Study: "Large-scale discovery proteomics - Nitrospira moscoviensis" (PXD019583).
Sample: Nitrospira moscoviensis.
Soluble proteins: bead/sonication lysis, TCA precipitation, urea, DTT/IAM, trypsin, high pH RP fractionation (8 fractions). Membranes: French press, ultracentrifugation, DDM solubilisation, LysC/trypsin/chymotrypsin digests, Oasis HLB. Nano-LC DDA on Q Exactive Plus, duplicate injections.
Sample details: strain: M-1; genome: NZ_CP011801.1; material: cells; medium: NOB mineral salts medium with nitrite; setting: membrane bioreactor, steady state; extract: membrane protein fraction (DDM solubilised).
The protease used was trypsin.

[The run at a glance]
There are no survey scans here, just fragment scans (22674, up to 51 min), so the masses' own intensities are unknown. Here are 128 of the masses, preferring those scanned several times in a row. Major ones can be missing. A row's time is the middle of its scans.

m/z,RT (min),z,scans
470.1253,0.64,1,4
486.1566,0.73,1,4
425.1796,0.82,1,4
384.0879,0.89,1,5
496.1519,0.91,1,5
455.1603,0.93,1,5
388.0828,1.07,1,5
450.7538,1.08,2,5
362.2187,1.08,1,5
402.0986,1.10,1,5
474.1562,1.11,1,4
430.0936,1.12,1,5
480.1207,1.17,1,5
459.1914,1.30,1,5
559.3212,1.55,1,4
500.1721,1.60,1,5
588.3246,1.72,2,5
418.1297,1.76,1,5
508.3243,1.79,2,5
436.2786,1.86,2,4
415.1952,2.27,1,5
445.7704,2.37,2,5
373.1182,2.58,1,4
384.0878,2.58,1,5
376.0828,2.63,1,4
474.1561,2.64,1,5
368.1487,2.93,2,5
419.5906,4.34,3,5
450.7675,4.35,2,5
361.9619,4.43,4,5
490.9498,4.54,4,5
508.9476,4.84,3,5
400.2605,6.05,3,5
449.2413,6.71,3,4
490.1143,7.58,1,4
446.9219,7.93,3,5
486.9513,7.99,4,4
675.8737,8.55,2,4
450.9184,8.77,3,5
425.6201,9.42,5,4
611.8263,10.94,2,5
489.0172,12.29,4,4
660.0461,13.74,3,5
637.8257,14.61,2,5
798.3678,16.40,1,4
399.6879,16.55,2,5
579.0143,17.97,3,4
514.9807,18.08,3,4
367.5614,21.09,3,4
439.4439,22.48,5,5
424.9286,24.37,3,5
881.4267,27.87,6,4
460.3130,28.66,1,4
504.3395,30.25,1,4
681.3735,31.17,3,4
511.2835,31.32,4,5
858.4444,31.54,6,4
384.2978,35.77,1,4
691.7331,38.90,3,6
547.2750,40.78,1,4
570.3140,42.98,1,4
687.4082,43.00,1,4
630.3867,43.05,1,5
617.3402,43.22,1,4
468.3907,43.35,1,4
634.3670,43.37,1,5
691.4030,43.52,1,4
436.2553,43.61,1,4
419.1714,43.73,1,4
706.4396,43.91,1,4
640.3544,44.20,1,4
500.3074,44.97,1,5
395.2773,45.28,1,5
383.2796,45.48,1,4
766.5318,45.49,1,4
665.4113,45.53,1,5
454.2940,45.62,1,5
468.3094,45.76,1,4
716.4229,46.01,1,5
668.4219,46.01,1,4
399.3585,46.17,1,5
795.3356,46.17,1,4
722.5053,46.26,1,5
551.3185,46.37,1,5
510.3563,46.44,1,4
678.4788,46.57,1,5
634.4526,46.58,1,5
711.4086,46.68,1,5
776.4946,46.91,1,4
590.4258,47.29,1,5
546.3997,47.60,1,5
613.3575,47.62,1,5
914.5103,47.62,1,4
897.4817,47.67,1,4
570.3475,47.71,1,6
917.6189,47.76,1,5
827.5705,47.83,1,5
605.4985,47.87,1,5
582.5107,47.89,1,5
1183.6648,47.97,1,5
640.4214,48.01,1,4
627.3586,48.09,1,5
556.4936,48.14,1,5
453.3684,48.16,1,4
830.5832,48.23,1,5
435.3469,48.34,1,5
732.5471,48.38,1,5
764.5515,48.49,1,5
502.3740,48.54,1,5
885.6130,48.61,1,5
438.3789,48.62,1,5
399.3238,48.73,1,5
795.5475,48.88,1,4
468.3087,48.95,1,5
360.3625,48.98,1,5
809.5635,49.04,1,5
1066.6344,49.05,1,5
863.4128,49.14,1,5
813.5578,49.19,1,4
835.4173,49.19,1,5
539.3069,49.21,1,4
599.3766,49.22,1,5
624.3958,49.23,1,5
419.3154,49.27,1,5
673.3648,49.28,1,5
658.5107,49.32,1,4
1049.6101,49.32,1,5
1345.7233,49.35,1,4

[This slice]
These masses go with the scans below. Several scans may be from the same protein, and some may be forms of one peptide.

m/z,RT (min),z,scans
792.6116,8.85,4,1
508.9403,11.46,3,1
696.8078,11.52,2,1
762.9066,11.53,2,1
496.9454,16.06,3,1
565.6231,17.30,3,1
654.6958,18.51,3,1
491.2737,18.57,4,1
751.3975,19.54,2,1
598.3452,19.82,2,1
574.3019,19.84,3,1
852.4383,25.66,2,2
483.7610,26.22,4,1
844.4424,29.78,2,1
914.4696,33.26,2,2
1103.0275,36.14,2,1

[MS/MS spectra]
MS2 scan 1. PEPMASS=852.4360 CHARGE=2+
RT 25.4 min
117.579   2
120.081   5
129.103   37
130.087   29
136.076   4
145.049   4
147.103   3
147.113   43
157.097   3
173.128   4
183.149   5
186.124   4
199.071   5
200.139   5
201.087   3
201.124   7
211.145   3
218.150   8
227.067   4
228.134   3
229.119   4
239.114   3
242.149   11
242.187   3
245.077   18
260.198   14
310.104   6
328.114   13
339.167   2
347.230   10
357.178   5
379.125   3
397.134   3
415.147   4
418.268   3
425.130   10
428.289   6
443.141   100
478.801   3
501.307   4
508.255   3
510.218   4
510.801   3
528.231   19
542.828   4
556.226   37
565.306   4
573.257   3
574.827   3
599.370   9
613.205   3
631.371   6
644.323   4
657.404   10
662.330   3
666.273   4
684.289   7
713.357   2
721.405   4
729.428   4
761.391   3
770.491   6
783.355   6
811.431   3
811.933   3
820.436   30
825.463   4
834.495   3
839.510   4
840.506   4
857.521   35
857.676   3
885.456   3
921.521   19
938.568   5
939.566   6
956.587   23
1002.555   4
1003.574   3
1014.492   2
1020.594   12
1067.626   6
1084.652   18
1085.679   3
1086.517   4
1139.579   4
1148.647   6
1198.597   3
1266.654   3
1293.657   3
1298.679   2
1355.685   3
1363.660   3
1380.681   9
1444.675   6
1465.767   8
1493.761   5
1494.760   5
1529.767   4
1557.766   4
Matched peaks:
129.103: y1-H2O
130.087: y1-NH3
147.113: y1
173.128: int(SL-CO)
199.071: b2
200.139: int(QV-CO)
201.124: int(SL)
227.067: int(ED-H2O)
228.134: int(QV)
229.119: int(DL)
242.149: int(LQ)
242.187: y2-H2O
245.077: int(ED)
260.198: y2
310.104: b3-H2O
328.114: b3
347.230: y3
357.178: int(DLQ)
415.147: a4
418.268: y4
425.130: b4-H2O
443.141: b4
478.801: y9-CH4SO++
501.307: y5-CH4SO
510.801: y9++
528.231: a5
542.828: y10-CH4SO++
556.226: b5
565.306: y5
574.827: y10++
599.370: y11-CH4SO++
631.371: y11++
657.404: y6-CH4SO
666.273: b6-H2O
684.289: b6
721.405: y6
770.491: y7-CH4SO
783.355: b7
820.436: precursor-CH4SO++
834.495: y7
857.521: y8-CH4SO
921.521: y8
956.587: y9-CH4SO
1003.574: y9-NH3
1020.594: y9
1084.652: y10-CH4SO
1139.579: b10
1148.647: y10
1380.681: b13-CH4SO
1444.675: b13
1493.761: b14-CH4SO
1494.760: b14-CH4SO isotope
1529.767: a14
1557.766: b14
Leading candidate: (pyro)-QSEDLQVSLRM(ox)ASIK
Match confidence: 99%
Source protein: Periplasmic heavy metal sensor (NITMOv2_3763, A0A0K2GH25)

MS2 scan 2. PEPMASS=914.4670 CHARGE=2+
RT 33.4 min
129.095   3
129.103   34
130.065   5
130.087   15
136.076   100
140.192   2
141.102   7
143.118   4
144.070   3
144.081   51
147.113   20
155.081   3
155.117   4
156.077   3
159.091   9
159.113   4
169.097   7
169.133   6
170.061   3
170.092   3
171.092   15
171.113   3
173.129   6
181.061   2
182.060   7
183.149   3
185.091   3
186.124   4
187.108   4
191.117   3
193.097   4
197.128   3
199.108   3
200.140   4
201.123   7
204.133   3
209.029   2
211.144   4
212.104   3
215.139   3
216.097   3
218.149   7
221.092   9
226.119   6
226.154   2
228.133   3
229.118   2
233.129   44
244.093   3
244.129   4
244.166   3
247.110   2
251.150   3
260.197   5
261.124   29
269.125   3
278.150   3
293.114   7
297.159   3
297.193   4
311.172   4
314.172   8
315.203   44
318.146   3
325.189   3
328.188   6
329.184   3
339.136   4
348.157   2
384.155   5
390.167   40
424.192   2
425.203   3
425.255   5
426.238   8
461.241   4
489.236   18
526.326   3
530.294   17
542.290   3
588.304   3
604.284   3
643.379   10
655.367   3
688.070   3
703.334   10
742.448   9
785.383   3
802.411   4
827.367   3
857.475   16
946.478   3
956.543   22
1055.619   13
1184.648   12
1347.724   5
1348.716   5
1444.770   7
Matched peaks:
129.103: y1-H2O
130.087: y1-NH3
136.076: Imm-Y
147.113: y1
193.097: a2
200.140: y2-H2O
201.123: y2-NH3
218.149: y2
221.092: b2
297.159: int(QPA)
297.193: y3-H2O
311.172: int(LSQ-H2O)
314.172: int(VVD)
315.203: y3
318.146: int(GYP)
328.188: int(EVV)
329.184: int(LSQ)
384.155: b3
390.167: int(PYE)
426.238: y4-NH3
489.236: int(PYEV)
530.294: y5
588.304: int(PYEVV)
643.379: y6
703.334: int(PYEVVD)
742.448: y7
857.475: y8
956.543: y9
1055.619: y10
1184.648: y11
1347.724: y12
1348.716: y12 isotope
1444.770: y13
Leading candidate: YGYPYEVVDVLSQPAK
Match confidence: 99%
Source protein: Glutaredoxin (grxD, A0A0K2GHQ0)

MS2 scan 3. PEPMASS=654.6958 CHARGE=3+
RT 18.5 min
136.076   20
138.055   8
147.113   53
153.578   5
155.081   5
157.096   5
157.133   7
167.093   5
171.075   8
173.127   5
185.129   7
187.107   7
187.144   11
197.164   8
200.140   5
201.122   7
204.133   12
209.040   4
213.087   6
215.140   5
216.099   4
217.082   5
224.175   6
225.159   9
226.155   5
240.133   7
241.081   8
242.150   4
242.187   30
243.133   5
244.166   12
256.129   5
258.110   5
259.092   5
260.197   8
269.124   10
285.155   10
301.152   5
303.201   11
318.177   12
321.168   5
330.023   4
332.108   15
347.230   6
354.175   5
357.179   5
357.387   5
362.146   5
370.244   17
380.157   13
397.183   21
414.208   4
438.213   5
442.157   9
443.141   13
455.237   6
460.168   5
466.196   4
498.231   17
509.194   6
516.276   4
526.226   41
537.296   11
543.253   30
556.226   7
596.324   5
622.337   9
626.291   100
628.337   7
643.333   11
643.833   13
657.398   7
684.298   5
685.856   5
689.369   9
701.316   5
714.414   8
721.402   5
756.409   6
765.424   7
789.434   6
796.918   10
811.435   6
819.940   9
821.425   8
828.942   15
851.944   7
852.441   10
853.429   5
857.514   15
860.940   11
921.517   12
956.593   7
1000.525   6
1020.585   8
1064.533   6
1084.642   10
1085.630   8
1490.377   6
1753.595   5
Relative to scan 1, this peptide measures about 258.21 Da heavier. Shared peaks include scan 1's y1, y2, y3, y6, y8 and y9.
Matched peaks:
147.113: y1
201.122: y4-NH3++
224.175: b2-H2O
225.159: b2-NH3
242.187: b2
260.197: y2
332.108: int(SED)
347.230: y3
357.179: int(DLQ)
370.244: b3
460.168: int(QSED)
721.402: y6
796.918: y14++
851.944: b15++
852.441: y15-NH3++
857.514: y8-CH4SO
860.940: y15++
921.517: y8
956.593: y9-CH4SO
1020.585: y9
1084.642: y10-CH4SO
Leading candidate: LKQSEDLQVSLRM(ox)ASIK
Match confidence: 99%
Source protein: Periplasmic heavy metal sensor (NITMOv2_3763, A0A0K2GH25)

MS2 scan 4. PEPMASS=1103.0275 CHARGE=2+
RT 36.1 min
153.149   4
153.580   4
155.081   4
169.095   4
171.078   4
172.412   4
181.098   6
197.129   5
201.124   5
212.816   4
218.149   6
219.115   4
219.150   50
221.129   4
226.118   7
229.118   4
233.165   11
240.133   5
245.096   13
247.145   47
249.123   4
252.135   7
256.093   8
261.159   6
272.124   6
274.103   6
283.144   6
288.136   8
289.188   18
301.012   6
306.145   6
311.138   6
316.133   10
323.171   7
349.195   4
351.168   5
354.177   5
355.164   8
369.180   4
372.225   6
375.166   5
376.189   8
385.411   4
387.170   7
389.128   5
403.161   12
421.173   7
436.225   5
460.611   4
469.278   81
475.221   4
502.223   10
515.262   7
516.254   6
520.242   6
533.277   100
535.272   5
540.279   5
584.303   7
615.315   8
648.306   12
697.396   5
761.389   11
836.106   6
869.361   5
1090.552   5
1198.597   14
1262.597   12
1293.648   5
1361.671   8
Matched peaks:
201.124: y2-NH3
218.149: y2
219.150: a2
221.129: int(TF-CO)
229.118: int(ID)
233.165: int(FI-CO)
245.096: int(PM(ox))
247.145: b2
249.123: int(TF)
256.093: int(DGT-H2O)
261.159: int(FI)
274.103: int(DGT)
283.144: int(FY-CO)
288.136: int(GTF-H2O)
289.188: y3
306.145: int(GTF)
311.138: int(FY)
316.133: int(PM(ox)A)
372.225: y4-CH4SO
376.189: int(FID)
387.170: int(PM(ox)AA)
421.173: int(DGTF)
436.225: y4
469.278: y5-CH4SO
516.254: y5-NH3
533.277: y5
584.303: y6-CH4SO
615.315: b6-H2O
648.306: y6
761.389: y7
1090.552: y10
1198.597: y12-CH4SO
1262.597: y12
1361.671: y13-CH4SO
Leading candidate: VFIDGTFYGDTDILDPM(ox)AAK
Match confidence: 90%
Source protein: Glutaredoxin (grxD, A0A0K2GHQ0)

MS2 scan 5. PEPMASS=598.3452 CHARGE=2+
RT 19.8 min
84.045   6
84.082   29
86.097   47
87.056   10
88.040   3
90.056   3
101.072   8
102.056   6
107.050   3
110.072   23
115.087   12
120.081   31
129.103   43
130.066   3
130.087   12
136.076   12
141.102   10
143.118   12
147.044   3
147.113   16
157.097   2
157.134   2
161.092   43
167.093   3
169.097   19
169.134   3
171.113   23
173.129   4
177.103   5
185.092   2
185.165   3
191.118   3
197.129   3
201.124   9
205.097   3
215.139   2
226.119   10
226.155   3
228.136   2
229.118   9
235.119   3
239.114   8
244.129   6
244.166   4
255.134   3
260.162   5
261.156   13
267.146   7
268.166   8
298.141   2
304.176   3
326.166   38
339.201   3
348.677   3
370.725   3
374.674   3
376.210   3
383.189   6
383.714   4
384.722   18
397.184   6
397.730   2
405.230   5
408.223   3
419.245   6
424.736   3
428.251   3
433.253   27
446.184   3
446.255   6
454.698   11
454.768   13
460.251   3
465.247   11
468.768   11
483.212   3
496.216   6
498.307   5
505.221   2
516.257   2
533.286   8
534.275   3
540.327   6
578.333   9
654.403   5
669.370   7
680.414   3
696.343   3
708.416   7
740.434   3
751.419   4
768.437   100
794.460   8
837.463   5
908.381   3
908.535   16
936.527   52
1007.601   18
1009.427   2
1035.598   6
Matched peaks:
84.045: Imm-E-H2O
86.097: Imm-L/I
87.056: Imm-N
90.056: y1
102.056: Imm-E
161.092: y2
201.124: a2
229.118: b2
260.162: y3
268.166: int(PAV)
339.201: int(PAVA)
376.210: b7-NH3++
384.722: b7++
424.736: b8-NH3++
428.251: y5
433.253: b8++
460.251: b9-NH3++
468.768: b9++
498.307: b4
751.419: b7-NH3
768.437: b7
837.463: y9-NH3
908.535: a9
936.527: b9
1007.601: a10
1035.598: b10
Leading candidate: VELRVGNPAVAA
Match confidence: 99%
Source protein: Pyruvate:ferredoxin oxidoreductase gamma subunit (porC, A0A0K2G9G6)

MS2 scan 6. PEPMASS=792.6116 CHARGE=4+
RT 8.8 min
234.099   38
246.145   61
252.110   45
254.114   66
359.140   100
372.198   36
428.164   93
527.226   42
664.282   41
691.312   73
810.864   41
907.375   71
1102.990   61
Matched peaks:
234.099: b3-H2O
246.145: y2
252.110: b3
359.140: int(PGGM(ox))
527.226: b6
664.282: b7
691.312: y7
1102.990: b24++
Leading candidate: GHGTSSHGANPHGTNPHKGSGSAAPSSPGGM(ox)SVQ selected as M+1
Match confidence: 45%
Other contenders: GHGTSSHGAN(deam)PHGTNPHKGSGSAAPSSPGGM(ox)SVQ, 10%
The 1 Da shift has two readings: isotope or deamidation.
Source protein: Periplasmic heavy metal sensor (NITMOv2_3763, A0A0K2GH25), if the peptide is right

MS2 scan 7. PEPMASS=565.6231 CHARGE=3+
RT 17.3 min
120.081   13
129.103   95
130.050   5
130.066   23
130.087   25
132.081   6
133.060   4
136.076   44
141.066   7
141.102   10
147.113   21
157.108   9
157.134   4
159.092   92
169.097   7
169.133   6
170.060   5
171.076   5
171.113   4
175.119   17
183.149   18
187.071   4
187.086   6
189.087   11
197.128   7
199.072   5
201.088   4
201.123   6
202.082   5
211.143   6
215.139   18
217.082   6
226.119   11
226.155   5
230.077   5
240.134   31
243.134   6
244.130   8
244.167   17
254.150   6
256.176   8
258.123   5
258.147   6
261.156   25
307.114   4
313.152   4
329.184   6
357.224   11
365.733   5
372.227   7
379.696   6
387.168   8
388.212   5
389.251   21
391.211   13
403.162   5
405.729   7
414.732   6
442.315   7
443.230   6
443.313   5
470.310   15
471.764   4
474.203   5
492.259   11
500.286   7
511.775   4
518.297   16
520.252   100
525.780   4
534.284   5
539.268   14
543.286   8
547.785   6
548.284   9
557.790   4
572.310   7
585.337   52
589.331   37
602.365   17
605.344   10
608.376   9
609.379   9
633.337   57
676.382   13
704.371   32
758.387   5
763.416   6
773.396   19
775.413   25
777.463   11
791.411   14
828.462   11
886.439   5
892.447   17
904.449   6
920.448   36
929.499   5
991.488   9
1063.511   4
Matched peaks:
129.103: y1-H2O
130.087: y1-NH3
136.076: Imm-Y
147.113: y1
159.092: Imm-W
189.087: int(SE-CO)
199.072: int(SE-H2O)
201.088: int(AE)
215.139: int(EI-CO)
217.082: int(SE)
240.134: int(EK-H2O)
243.134: int(EI)
244.130: y2-NH3
258.123: int(WA)
258.147: int(EK)
261.156: y2
329.184: int(AEK)
372.227: y3-NH3
379.696: y6-NH3++
387.168: int(EWA)
388.212: y6++
389.251: y3
391.211: b3
403.162: int(SEW)
474.203: int(ASEW)
492.259: a4
500.286: y4-H2O
518.297: y4
520.252: b4
572.310: y5-NH3
589.331: y5
605.344: a5
633.337: b5
676.382: a6
704.371: b6
758.387: y6-NH3
763.416: a7
773.396: b7-H2O
775.413: y6
791.411: b7
886.439: y7-H2O
904.449: y7
920.448: b8
991.488: y8
Leading candidate: RAYEIASEWAEKNK
Match confidence: 99%
Source protein: Pyruvate:ferredoxin oxidoreductase gamma subunit (porC, A0A0K2G9G6)

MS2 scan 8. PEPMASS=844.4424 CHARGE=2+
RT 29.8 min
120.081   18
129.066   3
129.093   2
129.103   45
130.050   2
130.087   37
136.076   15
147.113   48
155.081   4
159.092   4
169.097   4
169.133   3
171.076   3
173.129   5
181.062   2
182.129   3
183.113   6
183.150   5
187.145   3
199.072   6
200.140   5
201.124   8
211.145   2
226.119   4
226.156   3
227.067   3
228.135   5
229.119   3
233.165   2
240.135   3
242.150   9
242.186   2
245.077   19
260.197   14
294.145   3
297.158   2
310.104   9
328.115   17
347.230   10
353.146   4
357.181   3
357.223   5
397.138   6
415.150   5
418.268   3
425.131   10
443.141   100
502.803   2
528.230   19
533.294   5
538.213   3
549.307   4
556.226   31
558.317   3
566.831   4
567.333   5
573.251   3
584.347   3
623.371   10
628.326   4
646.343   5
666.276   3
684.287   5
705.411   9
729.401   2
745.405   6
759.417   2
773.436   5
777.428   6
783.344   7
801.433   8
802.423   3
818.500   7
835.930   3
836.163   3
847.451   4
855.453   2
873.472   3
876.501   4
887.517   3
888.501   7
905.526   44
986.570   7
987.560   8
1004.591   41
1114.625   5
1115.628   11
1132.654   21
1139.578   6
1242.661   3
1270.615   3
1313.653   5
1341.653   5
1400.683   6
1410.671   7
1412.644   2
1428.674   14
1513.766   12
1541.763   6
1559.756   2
Against scan 1, this peptide measures about 15.99 Da lighter. Recurring here: that scan's b5, b6, b7, b10, y1, y2, y3 and y4. Moved by the same mass: scan 1's b13 to 1428.674, b14 to 1541.763, y5 to 549.307, y6 to 705.411, y7 to 818.500.
Matched peaks:
129.103: y1-H2O
130.087: y1-NH3
147.113: y1
171.076: a2
173.129: int(SL-CO)
181.062: b2-H2O
183.113: int(SL-H2O)
199.072: b2
200.140: int(QV-CO)
201.124: int(SL)
227.067: int(ED-H2O)
228.135: int(QV)
229.119: int(DL)
242.150: int(LQ)
242.186: y2-H2O
245.077: int(ED)
260.197: y2
310.104: b3-H2O
328.115: b3
347.230: y3
357.223: int(SLR)
415.150: a4
418.268: y4
425.131: b4-H2O
443.141: b4
502.803: y9++
528.230: a5
538.213: b5-H2O
549.307: y5
556.226: b5
558.317: y10-NH3++
566.831: y10++
567.333: y10++ isotope
623.371: y11++
666.276: b6-H2O
684.287: b6
705.411: y6
745.405: y13++
783.344: b7
818.500: y7
835.930: precursor-NH3++
887.517: y8-H2O
888.501: y8-NH3
905.526: y8
987.560: y9-NH3
1004.591: y9
1115.628: y10-NH3
1132.654: y10
1139.578: b10
1270.615: b11
1313.653: a12
1341.653: b12
1400.683: a13
1410.671: b13-H2O
1428.674: b13
1513.766: a14
1541.763: b14
Leading candidate: (pyro)-QSEDLQVSLRMASIK
Match confidence: 99%
Source protein: Periplasmic heavy metal sensor (NITMOv2_3763, A0A0K2GH25)

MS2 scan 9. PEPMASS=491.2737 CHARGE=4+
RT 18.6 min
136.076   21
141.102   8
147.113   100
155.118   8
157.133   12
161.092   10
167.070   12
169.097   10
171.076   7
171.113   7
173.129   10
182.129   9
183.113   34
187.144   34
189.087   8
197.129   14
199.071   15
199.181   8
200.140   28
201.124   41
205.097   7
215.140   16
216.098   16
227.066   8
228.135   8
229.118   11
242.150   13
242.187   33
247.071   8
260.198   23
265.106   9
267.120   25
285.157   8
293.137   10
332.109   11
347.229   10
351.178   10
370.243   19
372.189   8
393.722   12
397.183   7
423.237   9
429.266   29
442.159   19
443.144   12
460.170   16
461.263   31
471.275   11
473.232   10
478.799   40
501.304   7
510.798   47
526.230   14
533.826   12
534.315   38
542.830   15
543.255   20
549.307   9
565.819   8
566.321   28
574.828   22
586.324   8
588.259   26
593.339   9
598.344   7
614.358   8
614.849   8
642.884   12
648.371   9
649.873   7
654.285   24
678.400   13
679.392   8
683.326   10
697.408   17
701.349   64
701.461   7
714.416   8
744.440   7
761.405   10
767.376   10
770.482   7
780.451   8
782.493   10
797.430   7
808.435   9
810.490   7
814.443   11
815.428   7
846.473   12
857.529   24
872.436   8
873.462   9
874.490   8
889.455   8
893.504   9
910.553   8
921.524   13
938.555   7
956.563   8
The same neutral mass as scan 3, at another charge and at about the same time. Recurring here: that scan's b2, b3, y1, y2, y3 and y8.
Matched peaks:
147.113: y1
201.124: y4-NH3++
242.187: b2
260.198: y2
332.109: int(SED)
347.229: y3
351.178: b6++
370.243: b3
429.266: y8-CH4SO++
460.170: int(QSED)
461.263: y8++
478.799: y9-CH4SO++
501.304: y5-CH4SO
510.798: y9++
542.830: y10-CH4SO++
565.819: y10-H2O++
566.321: y10-NH3++
574.828: y10++
586.324: b5
701.349: b6
808.435: b14++
814.443: b7
857.529: y8-CH4SO
921.524: y8
Leading candidate: LKQSEDLQVSLRM(ox)ASIK
Match confidence: 99%
Source protein: Periplasmic heavy metal sensor (NITMOv2_3763, A0A0K2GH25)

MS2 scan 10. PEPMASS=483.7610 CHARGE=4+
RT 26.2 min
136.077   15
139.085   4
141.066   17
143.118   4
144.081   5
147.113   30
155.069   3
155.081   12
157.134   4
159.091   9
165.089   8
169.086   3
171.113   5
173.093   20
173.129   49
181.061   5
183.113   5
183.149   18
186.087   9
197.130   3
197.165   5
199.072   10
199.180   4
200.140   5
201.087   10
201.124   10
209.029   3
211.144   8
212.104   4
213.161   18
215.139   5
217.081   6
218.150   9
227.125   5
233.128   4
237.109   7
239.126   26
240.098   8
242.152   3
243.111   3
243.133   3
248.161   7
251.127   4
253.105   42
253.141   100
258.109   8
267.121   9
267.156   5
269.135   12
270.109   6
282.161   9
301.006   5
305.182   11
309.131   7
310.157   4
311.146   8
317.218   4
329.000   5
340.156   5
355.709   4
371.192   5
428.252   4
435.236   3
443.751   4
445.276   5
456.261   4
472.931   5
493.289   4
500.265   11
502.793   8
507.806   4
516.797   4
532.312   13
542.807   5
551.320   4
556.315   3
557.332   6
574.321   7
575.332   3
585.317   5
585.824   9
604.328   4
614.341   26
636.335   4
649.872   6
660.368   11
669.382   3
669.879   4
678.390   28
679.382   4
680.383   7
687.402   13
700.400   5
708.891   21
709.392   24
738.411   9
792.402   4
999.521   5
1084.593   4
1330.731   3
Matched peaks:
147.113: y1
186.087: b3
201.124: y4-NH3++
248.161: y2
305.182: y3
472.931: y13+++
532.312: y6
660.368: y12++
679.382: y7
680.383: y7 isotope
708.891: y13++
709.392: y13++ isotope
Leading candidate: GGAESLPLSRFHFGGIGTK selected as M+1
Match confidence: 90%
Source protein: Peroxiredoxin family protein (NITMOv2_4518, A0A0K2GJU5)

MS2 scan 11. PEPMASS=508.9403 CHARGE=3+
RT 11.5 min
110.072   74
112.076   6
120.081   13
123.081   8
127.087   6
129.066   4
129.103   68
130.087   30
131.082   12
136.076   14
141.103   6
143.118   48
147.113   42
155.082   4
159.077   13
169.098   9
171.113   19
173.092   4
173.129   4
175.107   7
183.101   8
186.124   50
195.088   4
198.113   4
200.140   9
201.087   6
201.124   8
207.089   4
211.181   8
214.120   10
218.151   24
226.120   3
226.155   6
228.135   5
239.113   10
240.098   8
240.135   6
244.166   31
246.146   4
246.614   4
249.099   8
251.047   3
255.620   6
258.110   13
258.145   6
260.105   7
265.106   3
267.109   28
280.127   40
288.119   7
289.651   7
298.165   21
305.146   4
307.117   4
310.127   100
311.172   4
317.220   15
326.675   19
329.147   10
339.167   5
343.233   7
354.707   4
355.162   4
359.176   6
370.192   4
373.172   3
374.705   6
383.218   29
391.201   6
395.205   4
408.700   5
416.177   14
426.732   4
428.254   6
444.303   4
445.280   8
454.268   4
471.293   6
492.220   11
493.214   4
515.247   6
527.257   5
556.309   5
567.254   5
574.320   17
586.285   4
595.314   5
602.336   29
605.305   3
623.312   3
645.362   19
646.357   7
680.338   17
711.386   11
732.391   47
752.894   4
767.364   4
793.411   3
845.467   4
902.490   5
Matched peaks:
110.072: Imm-H
129.103: y1-H2O
130.087: y1-NH3
147.113: y1
200.140: y2-H2O
201.124: y2-NH3
218.151: y2
239.113: a2
240.135: int(GLS-H2O)
246.614: b4-H2O++
249.099: b2-H2O
255.620: b4++
258.145: int(GLS)
267.109: b2
288.119: int(SAE)
317.220: y3
329.147: int(AEQ)
355.162: int(EKD-H2O)
373.172: int(EKD)
395.205: b3
416.177: int(SAEQ)
428.254: y4-NH3
445.280: y4
492.220: b4-H2O
556.309: y5-H2O
574.320: y5
605.305: b5-H2O
623.312: b5
645.362: y6
680.338: b6
732.391: y7
845.467: y8
902.490: y9
Leading candidate: HEKDIGLSAEQVAK
Match confidence: 99%
Source protein: Periplasmic heavy metal sensor (NITMOv2_3763, A0A0K2GH25)

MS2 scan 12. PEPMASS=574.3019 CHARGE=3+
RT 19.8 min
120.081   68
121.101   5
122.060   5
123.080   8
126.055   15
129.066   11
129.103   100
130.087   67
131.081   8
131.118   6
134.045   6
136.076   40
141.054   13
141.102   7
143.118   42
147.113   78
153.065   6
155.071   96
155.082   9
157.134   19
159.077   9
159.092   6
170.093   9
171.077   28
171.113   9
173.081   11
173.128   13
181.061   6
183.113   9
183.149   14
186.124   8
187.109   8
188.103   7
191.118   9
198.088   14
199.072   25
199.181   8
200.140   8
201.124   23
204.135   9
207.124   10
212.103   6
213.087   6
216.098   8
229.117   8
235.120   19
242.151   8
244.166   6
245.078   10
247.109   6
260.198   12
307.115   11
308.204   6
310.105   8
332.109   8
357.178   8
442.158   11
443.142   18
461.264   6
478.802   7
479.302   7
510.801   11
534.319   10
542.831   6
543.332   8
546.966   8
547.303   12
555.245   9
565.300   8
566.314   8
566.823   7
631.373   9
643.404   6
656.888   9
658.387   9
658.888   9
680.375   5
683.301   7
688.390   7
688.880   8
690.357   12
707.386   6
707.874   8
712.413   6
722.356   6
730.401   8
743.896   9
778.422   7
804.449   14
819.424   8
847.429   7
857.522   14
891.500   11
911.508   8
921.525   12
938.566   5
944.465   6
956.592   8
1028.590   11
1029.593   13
Compared with scan 1, this peptide measures about 17.03 Da heavier. Shared peaks include that scan's y1, y2, y5, y8, y9++ and y11++. Shifted by that mass: scan 1's b2 to 216.098.
Matched peaks:
129.103: y1-H2O
130.087: y1-NH3
147.113: y1
188.103: a2
198.088: b2-H2O
199.072: b2-NH3
201.124: y4-NH3++
216.098: b2
260.198: y2
332.109: int(SED)
357.178: int(DLQ)
442.158: b4-H2O
443.142: b4-NH3
461.264: y8++
478.802: y9-CH4SO++
479.302: y9-CH4SO++ isotope
510.801: y9++
555.245: b5-H2O
565.300: y5
566.314: y10-NH3++
631.373: y11++
656.888: y12-CH4SO++
680.375: y12-NH3++
683.301: b6-H2O
688.880: y12++
722.356: b13-H2O++
857.522: y8-CH4SO
921.525: y8
956.592: y9-CH4SO
Leading candidate: QSEDLQVSLRM(ox)ASIK
Match confidence: 99%
Source protein: Periplasmic heavy metal sensor (NITMOv2_3763, A0A0K2GH25)

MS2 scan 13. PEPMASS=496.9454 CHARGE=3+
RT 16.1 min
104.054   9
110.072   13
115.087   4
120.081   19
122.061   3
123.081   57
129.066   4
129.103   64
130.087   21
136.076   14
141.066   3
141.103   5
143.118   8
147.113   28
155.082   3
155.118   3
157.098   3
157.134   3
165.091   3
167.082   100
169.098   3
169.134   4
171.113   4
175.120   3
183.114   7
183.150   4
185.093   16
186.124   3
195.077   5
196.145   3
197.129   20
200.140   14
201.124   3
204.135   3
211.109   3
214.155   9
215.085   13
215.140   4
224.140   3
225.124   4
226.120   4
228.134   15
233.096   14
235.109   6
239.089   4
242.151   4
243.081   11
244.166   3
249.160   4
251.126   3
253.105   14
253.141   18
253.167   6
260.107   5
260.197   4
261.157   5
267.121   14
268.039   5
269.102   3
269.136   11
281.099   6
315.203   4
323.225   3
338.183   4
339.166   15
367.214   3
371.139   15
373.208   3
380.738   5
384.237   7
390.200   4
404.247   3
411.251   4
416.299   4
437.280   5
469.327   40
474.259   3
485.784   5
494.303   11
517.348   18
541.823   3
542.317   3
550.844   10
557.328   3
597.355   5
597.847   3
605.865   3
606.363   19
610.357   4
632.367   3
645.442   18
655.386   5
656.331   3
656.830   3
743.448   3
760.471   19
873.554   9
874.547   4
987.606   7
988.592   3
Matched peaks:
104.054: Imm-M
129.103: y1-H2O
130.087: y1-NH3
147.113: y1
200.140: y3-NH3++
233.096: a2
243.081: b2-H2O
260.197: y2
323.225: y5++
371.139: b3-H2O
380.738: y6++
416.299: y3
437.280: y7++
485.784: y8-NH3++
494.303: y8++
517.348: y4
550.844: y9++
605.865: y10-H2O++
606.363: y10-NH3++
645.442: y5
743.448: y6-NH3
760.471: y6
873.554: y7
987.606: y8
Leading candidate: EMQLNLDKTRIK
Match confidence: 99%
Source protein: Periplasmic heavy metal sensor (NITMOv2_3763, A0A0K2GH25)

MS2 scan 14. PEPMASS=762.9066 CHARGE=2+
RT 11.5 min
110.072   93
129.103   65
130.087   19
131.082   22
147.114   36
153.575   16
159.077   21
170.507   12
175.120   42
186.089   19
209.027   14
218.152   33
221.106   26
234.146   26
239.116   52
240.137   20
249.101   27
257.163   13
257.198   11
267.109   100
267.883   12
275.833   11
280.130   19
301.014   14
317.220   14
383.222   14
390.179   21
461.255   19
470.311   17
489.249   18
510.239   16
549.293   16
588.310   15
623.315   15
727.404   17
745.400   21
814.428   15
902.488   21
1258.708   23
Same neutral mass as scan 11, at another charge and at about the same time. Shared peaks include scan 11's b2, b5, y1, y2, y3 and y9.
Matched peaks:
110.072: Imm-H
129.103: y1-H2O
130.087: y1-NH3
131.082: int(SA-CO)
147.114: y1
159.077: int(SA)
218.152: y2
239.116: a2
249.101: b2-H2O
267.109: b2
317.220: y3
510.239: b4
623.315: b5
902.488: y9
1258.708: y12
Leading candidate: HEKDIGLSAEQVAK
Match confidence: 90%
Source protein: Periplasmic heavy metal sensor (NITMOv2_3763, A0A0K2GH25)

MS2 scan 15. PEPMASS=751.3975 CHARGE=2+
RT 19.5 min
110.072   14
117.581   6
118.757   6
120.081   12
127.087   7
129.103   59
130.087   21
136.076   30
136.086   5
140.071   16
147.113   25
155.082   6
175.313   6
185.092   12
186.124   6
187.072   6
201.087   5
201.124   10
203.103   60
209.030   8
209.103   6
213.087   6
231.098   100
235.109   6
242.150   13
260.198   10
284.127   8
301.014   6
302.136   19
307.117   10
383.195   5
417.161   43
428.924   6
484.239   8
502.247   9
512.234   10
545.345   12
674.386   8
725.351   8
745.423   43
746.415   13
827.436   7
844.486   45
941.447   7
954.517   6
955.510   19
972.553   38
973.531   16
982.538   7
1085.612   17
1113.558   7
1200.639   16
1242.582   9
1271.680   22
Matched peaks:
129.103: y1-H2O
130.087: y1-NH3
147.113: y1
187.072: int(AD)
201.087: int(EA)
203.103: a2
213.087: b2-H2O
231.098: b2
242.150: int(IQ)
260.198: y2
284.127: b3-H2O
302.136: b3
417.161: b4
512.234: b5-H2O
545.345: y4
674.386: y5
745.423: y6
844.486: y7
955.510: y8-NH3
972.553: y8
1113.558: b10
1200.639: y10
1242.582: b11
1271.680: y11
Leading candidate: TEADIQVAERELK
Match confidence: 99%
Source protein: Periplasmic heavy metal sensor (NITMOv2_3763, A0A0K2GH25)

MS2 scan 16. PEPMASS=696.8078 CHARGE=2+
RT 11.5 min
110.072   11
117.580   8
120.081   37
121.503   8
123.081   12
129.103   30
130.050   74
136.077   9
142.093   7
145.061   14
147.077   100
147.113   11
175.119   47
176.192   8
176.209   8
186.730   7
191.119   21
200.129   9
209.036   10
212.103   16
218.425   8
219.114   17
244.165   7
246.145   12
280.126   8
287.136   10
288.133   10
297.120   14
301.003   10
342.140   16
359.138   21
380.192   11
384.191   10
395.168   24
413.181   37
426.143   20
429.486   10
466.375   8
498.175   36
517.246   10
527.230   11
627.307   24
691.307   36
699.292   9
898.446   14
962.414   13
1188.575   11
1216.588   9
Matched peaks:
130.050: y1-NH3
145.061: b2
147.077: y1
212.103: int(PGG)
246.145: y2
287.136: int(GSAA)
342.140: b5-H2O
359.138: int(PGGM(ox))
413.181: b6-H2O
627.307: y7-CH4SO
691.307: y7
962.414: y10
Leading candidate: GSGSAAPSSPGGM(ox)SVQ
Match confidence: 90%
Source protein: Periplasmic heavy metal sensor (NITMOv2_3763, A0A0K2GH25)

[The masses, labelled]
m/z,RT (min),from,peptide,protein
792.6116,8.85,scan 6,GHGTSSHGANPHGTNPHKGSGSAAPSSPGGM(ox)SVQ selected as M+1 (only a guess),"Periplasmic heavy metal sensor (A0A0K2GH25), if the peptide is right"
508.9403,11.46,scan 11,HEKDIGLSAEQVAK,Periplasmic heavy metal sensor (A0A0K2GH25)
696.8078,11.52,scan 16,GSGSAAPSSPGGM(ox)SVQ,Periplasmic heavy metal sensor (A0A0K2GH25)
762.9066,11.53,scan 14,HEKDIGLSAEQVAK,Periplasmic heavy metal sensor (A0A0K2GH25)
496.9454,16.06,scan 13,EMQLNLDKTRIK,Periplasmic heavy metal sensor (A0A0K2GH25)
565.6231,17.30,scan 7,RAYEIASEWAEKNK,porC
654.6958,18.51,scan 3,LKQSEDLQVSLRM(ox)ASIK,Periplasmic heavy metal sensor (A0A0K2GH25)
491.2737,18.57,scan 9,LKQSEDLQVSLRM(ox)ASIK,Periplasmic heavy metal sensor (A0A0K2GH25)
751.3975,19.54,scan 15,TEADIQVAERELK,Periplasmic heavy metal sensor (A0A0K2GH25)
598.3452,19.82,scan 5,VELRVGNPAVAA,porC
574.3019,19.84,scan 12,QSEDLQVSLRM(ox)ASIK,Periplasmic heavy metal sensor (A0A0K2GH25)
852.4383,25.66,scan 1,(pyro)-QSEDLQVSLRM(ox)ASIK,Periplasmic heavy metal sensor (A0A0K2GH25)
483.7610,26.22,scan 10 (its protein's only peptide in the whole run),GGAESLPLSRFHFGGIGTK selected as M+1,Peroxiredoxin family protein (A0A0K2GJU5) (rests on one peptide)
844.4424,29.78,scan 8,(pyro)-QSEDLQVSLRMASIK,Periplasmic heavy metal sensor (A0A0K2GH25)
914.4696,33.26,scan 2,YGYPYEVVDVLSQPAK,grxD
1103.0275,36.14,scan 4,VFIDGTFYGDTDILDPM(ox)AAK,grxD

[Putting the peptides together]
- Scans 1, 3, 8, 9, 11, 12, 13, 14, 15 and 16: 6 peptides of Periplasmic heavy metal sensor (NITMOv2_3763, A0A0K2GH25). These scans cover residues 68-81, 84-108, 125-141 and 195-210 of its 210 residues. Scan 6 may belong here too.
- Scans 2 and 4: 2 peptides of Glutaredoxin (grxD, A0A0K2GHQ0). These scans cover residues 44-59 and 75-94 of its 107 residues.
- Scans 5 and 7: 2 peptides of Pyruvate:ferredoxin oxidoreductase gamma subunit (porC, A0A0K2G9G6). These scans cover residues 210-235 of its 235 residues.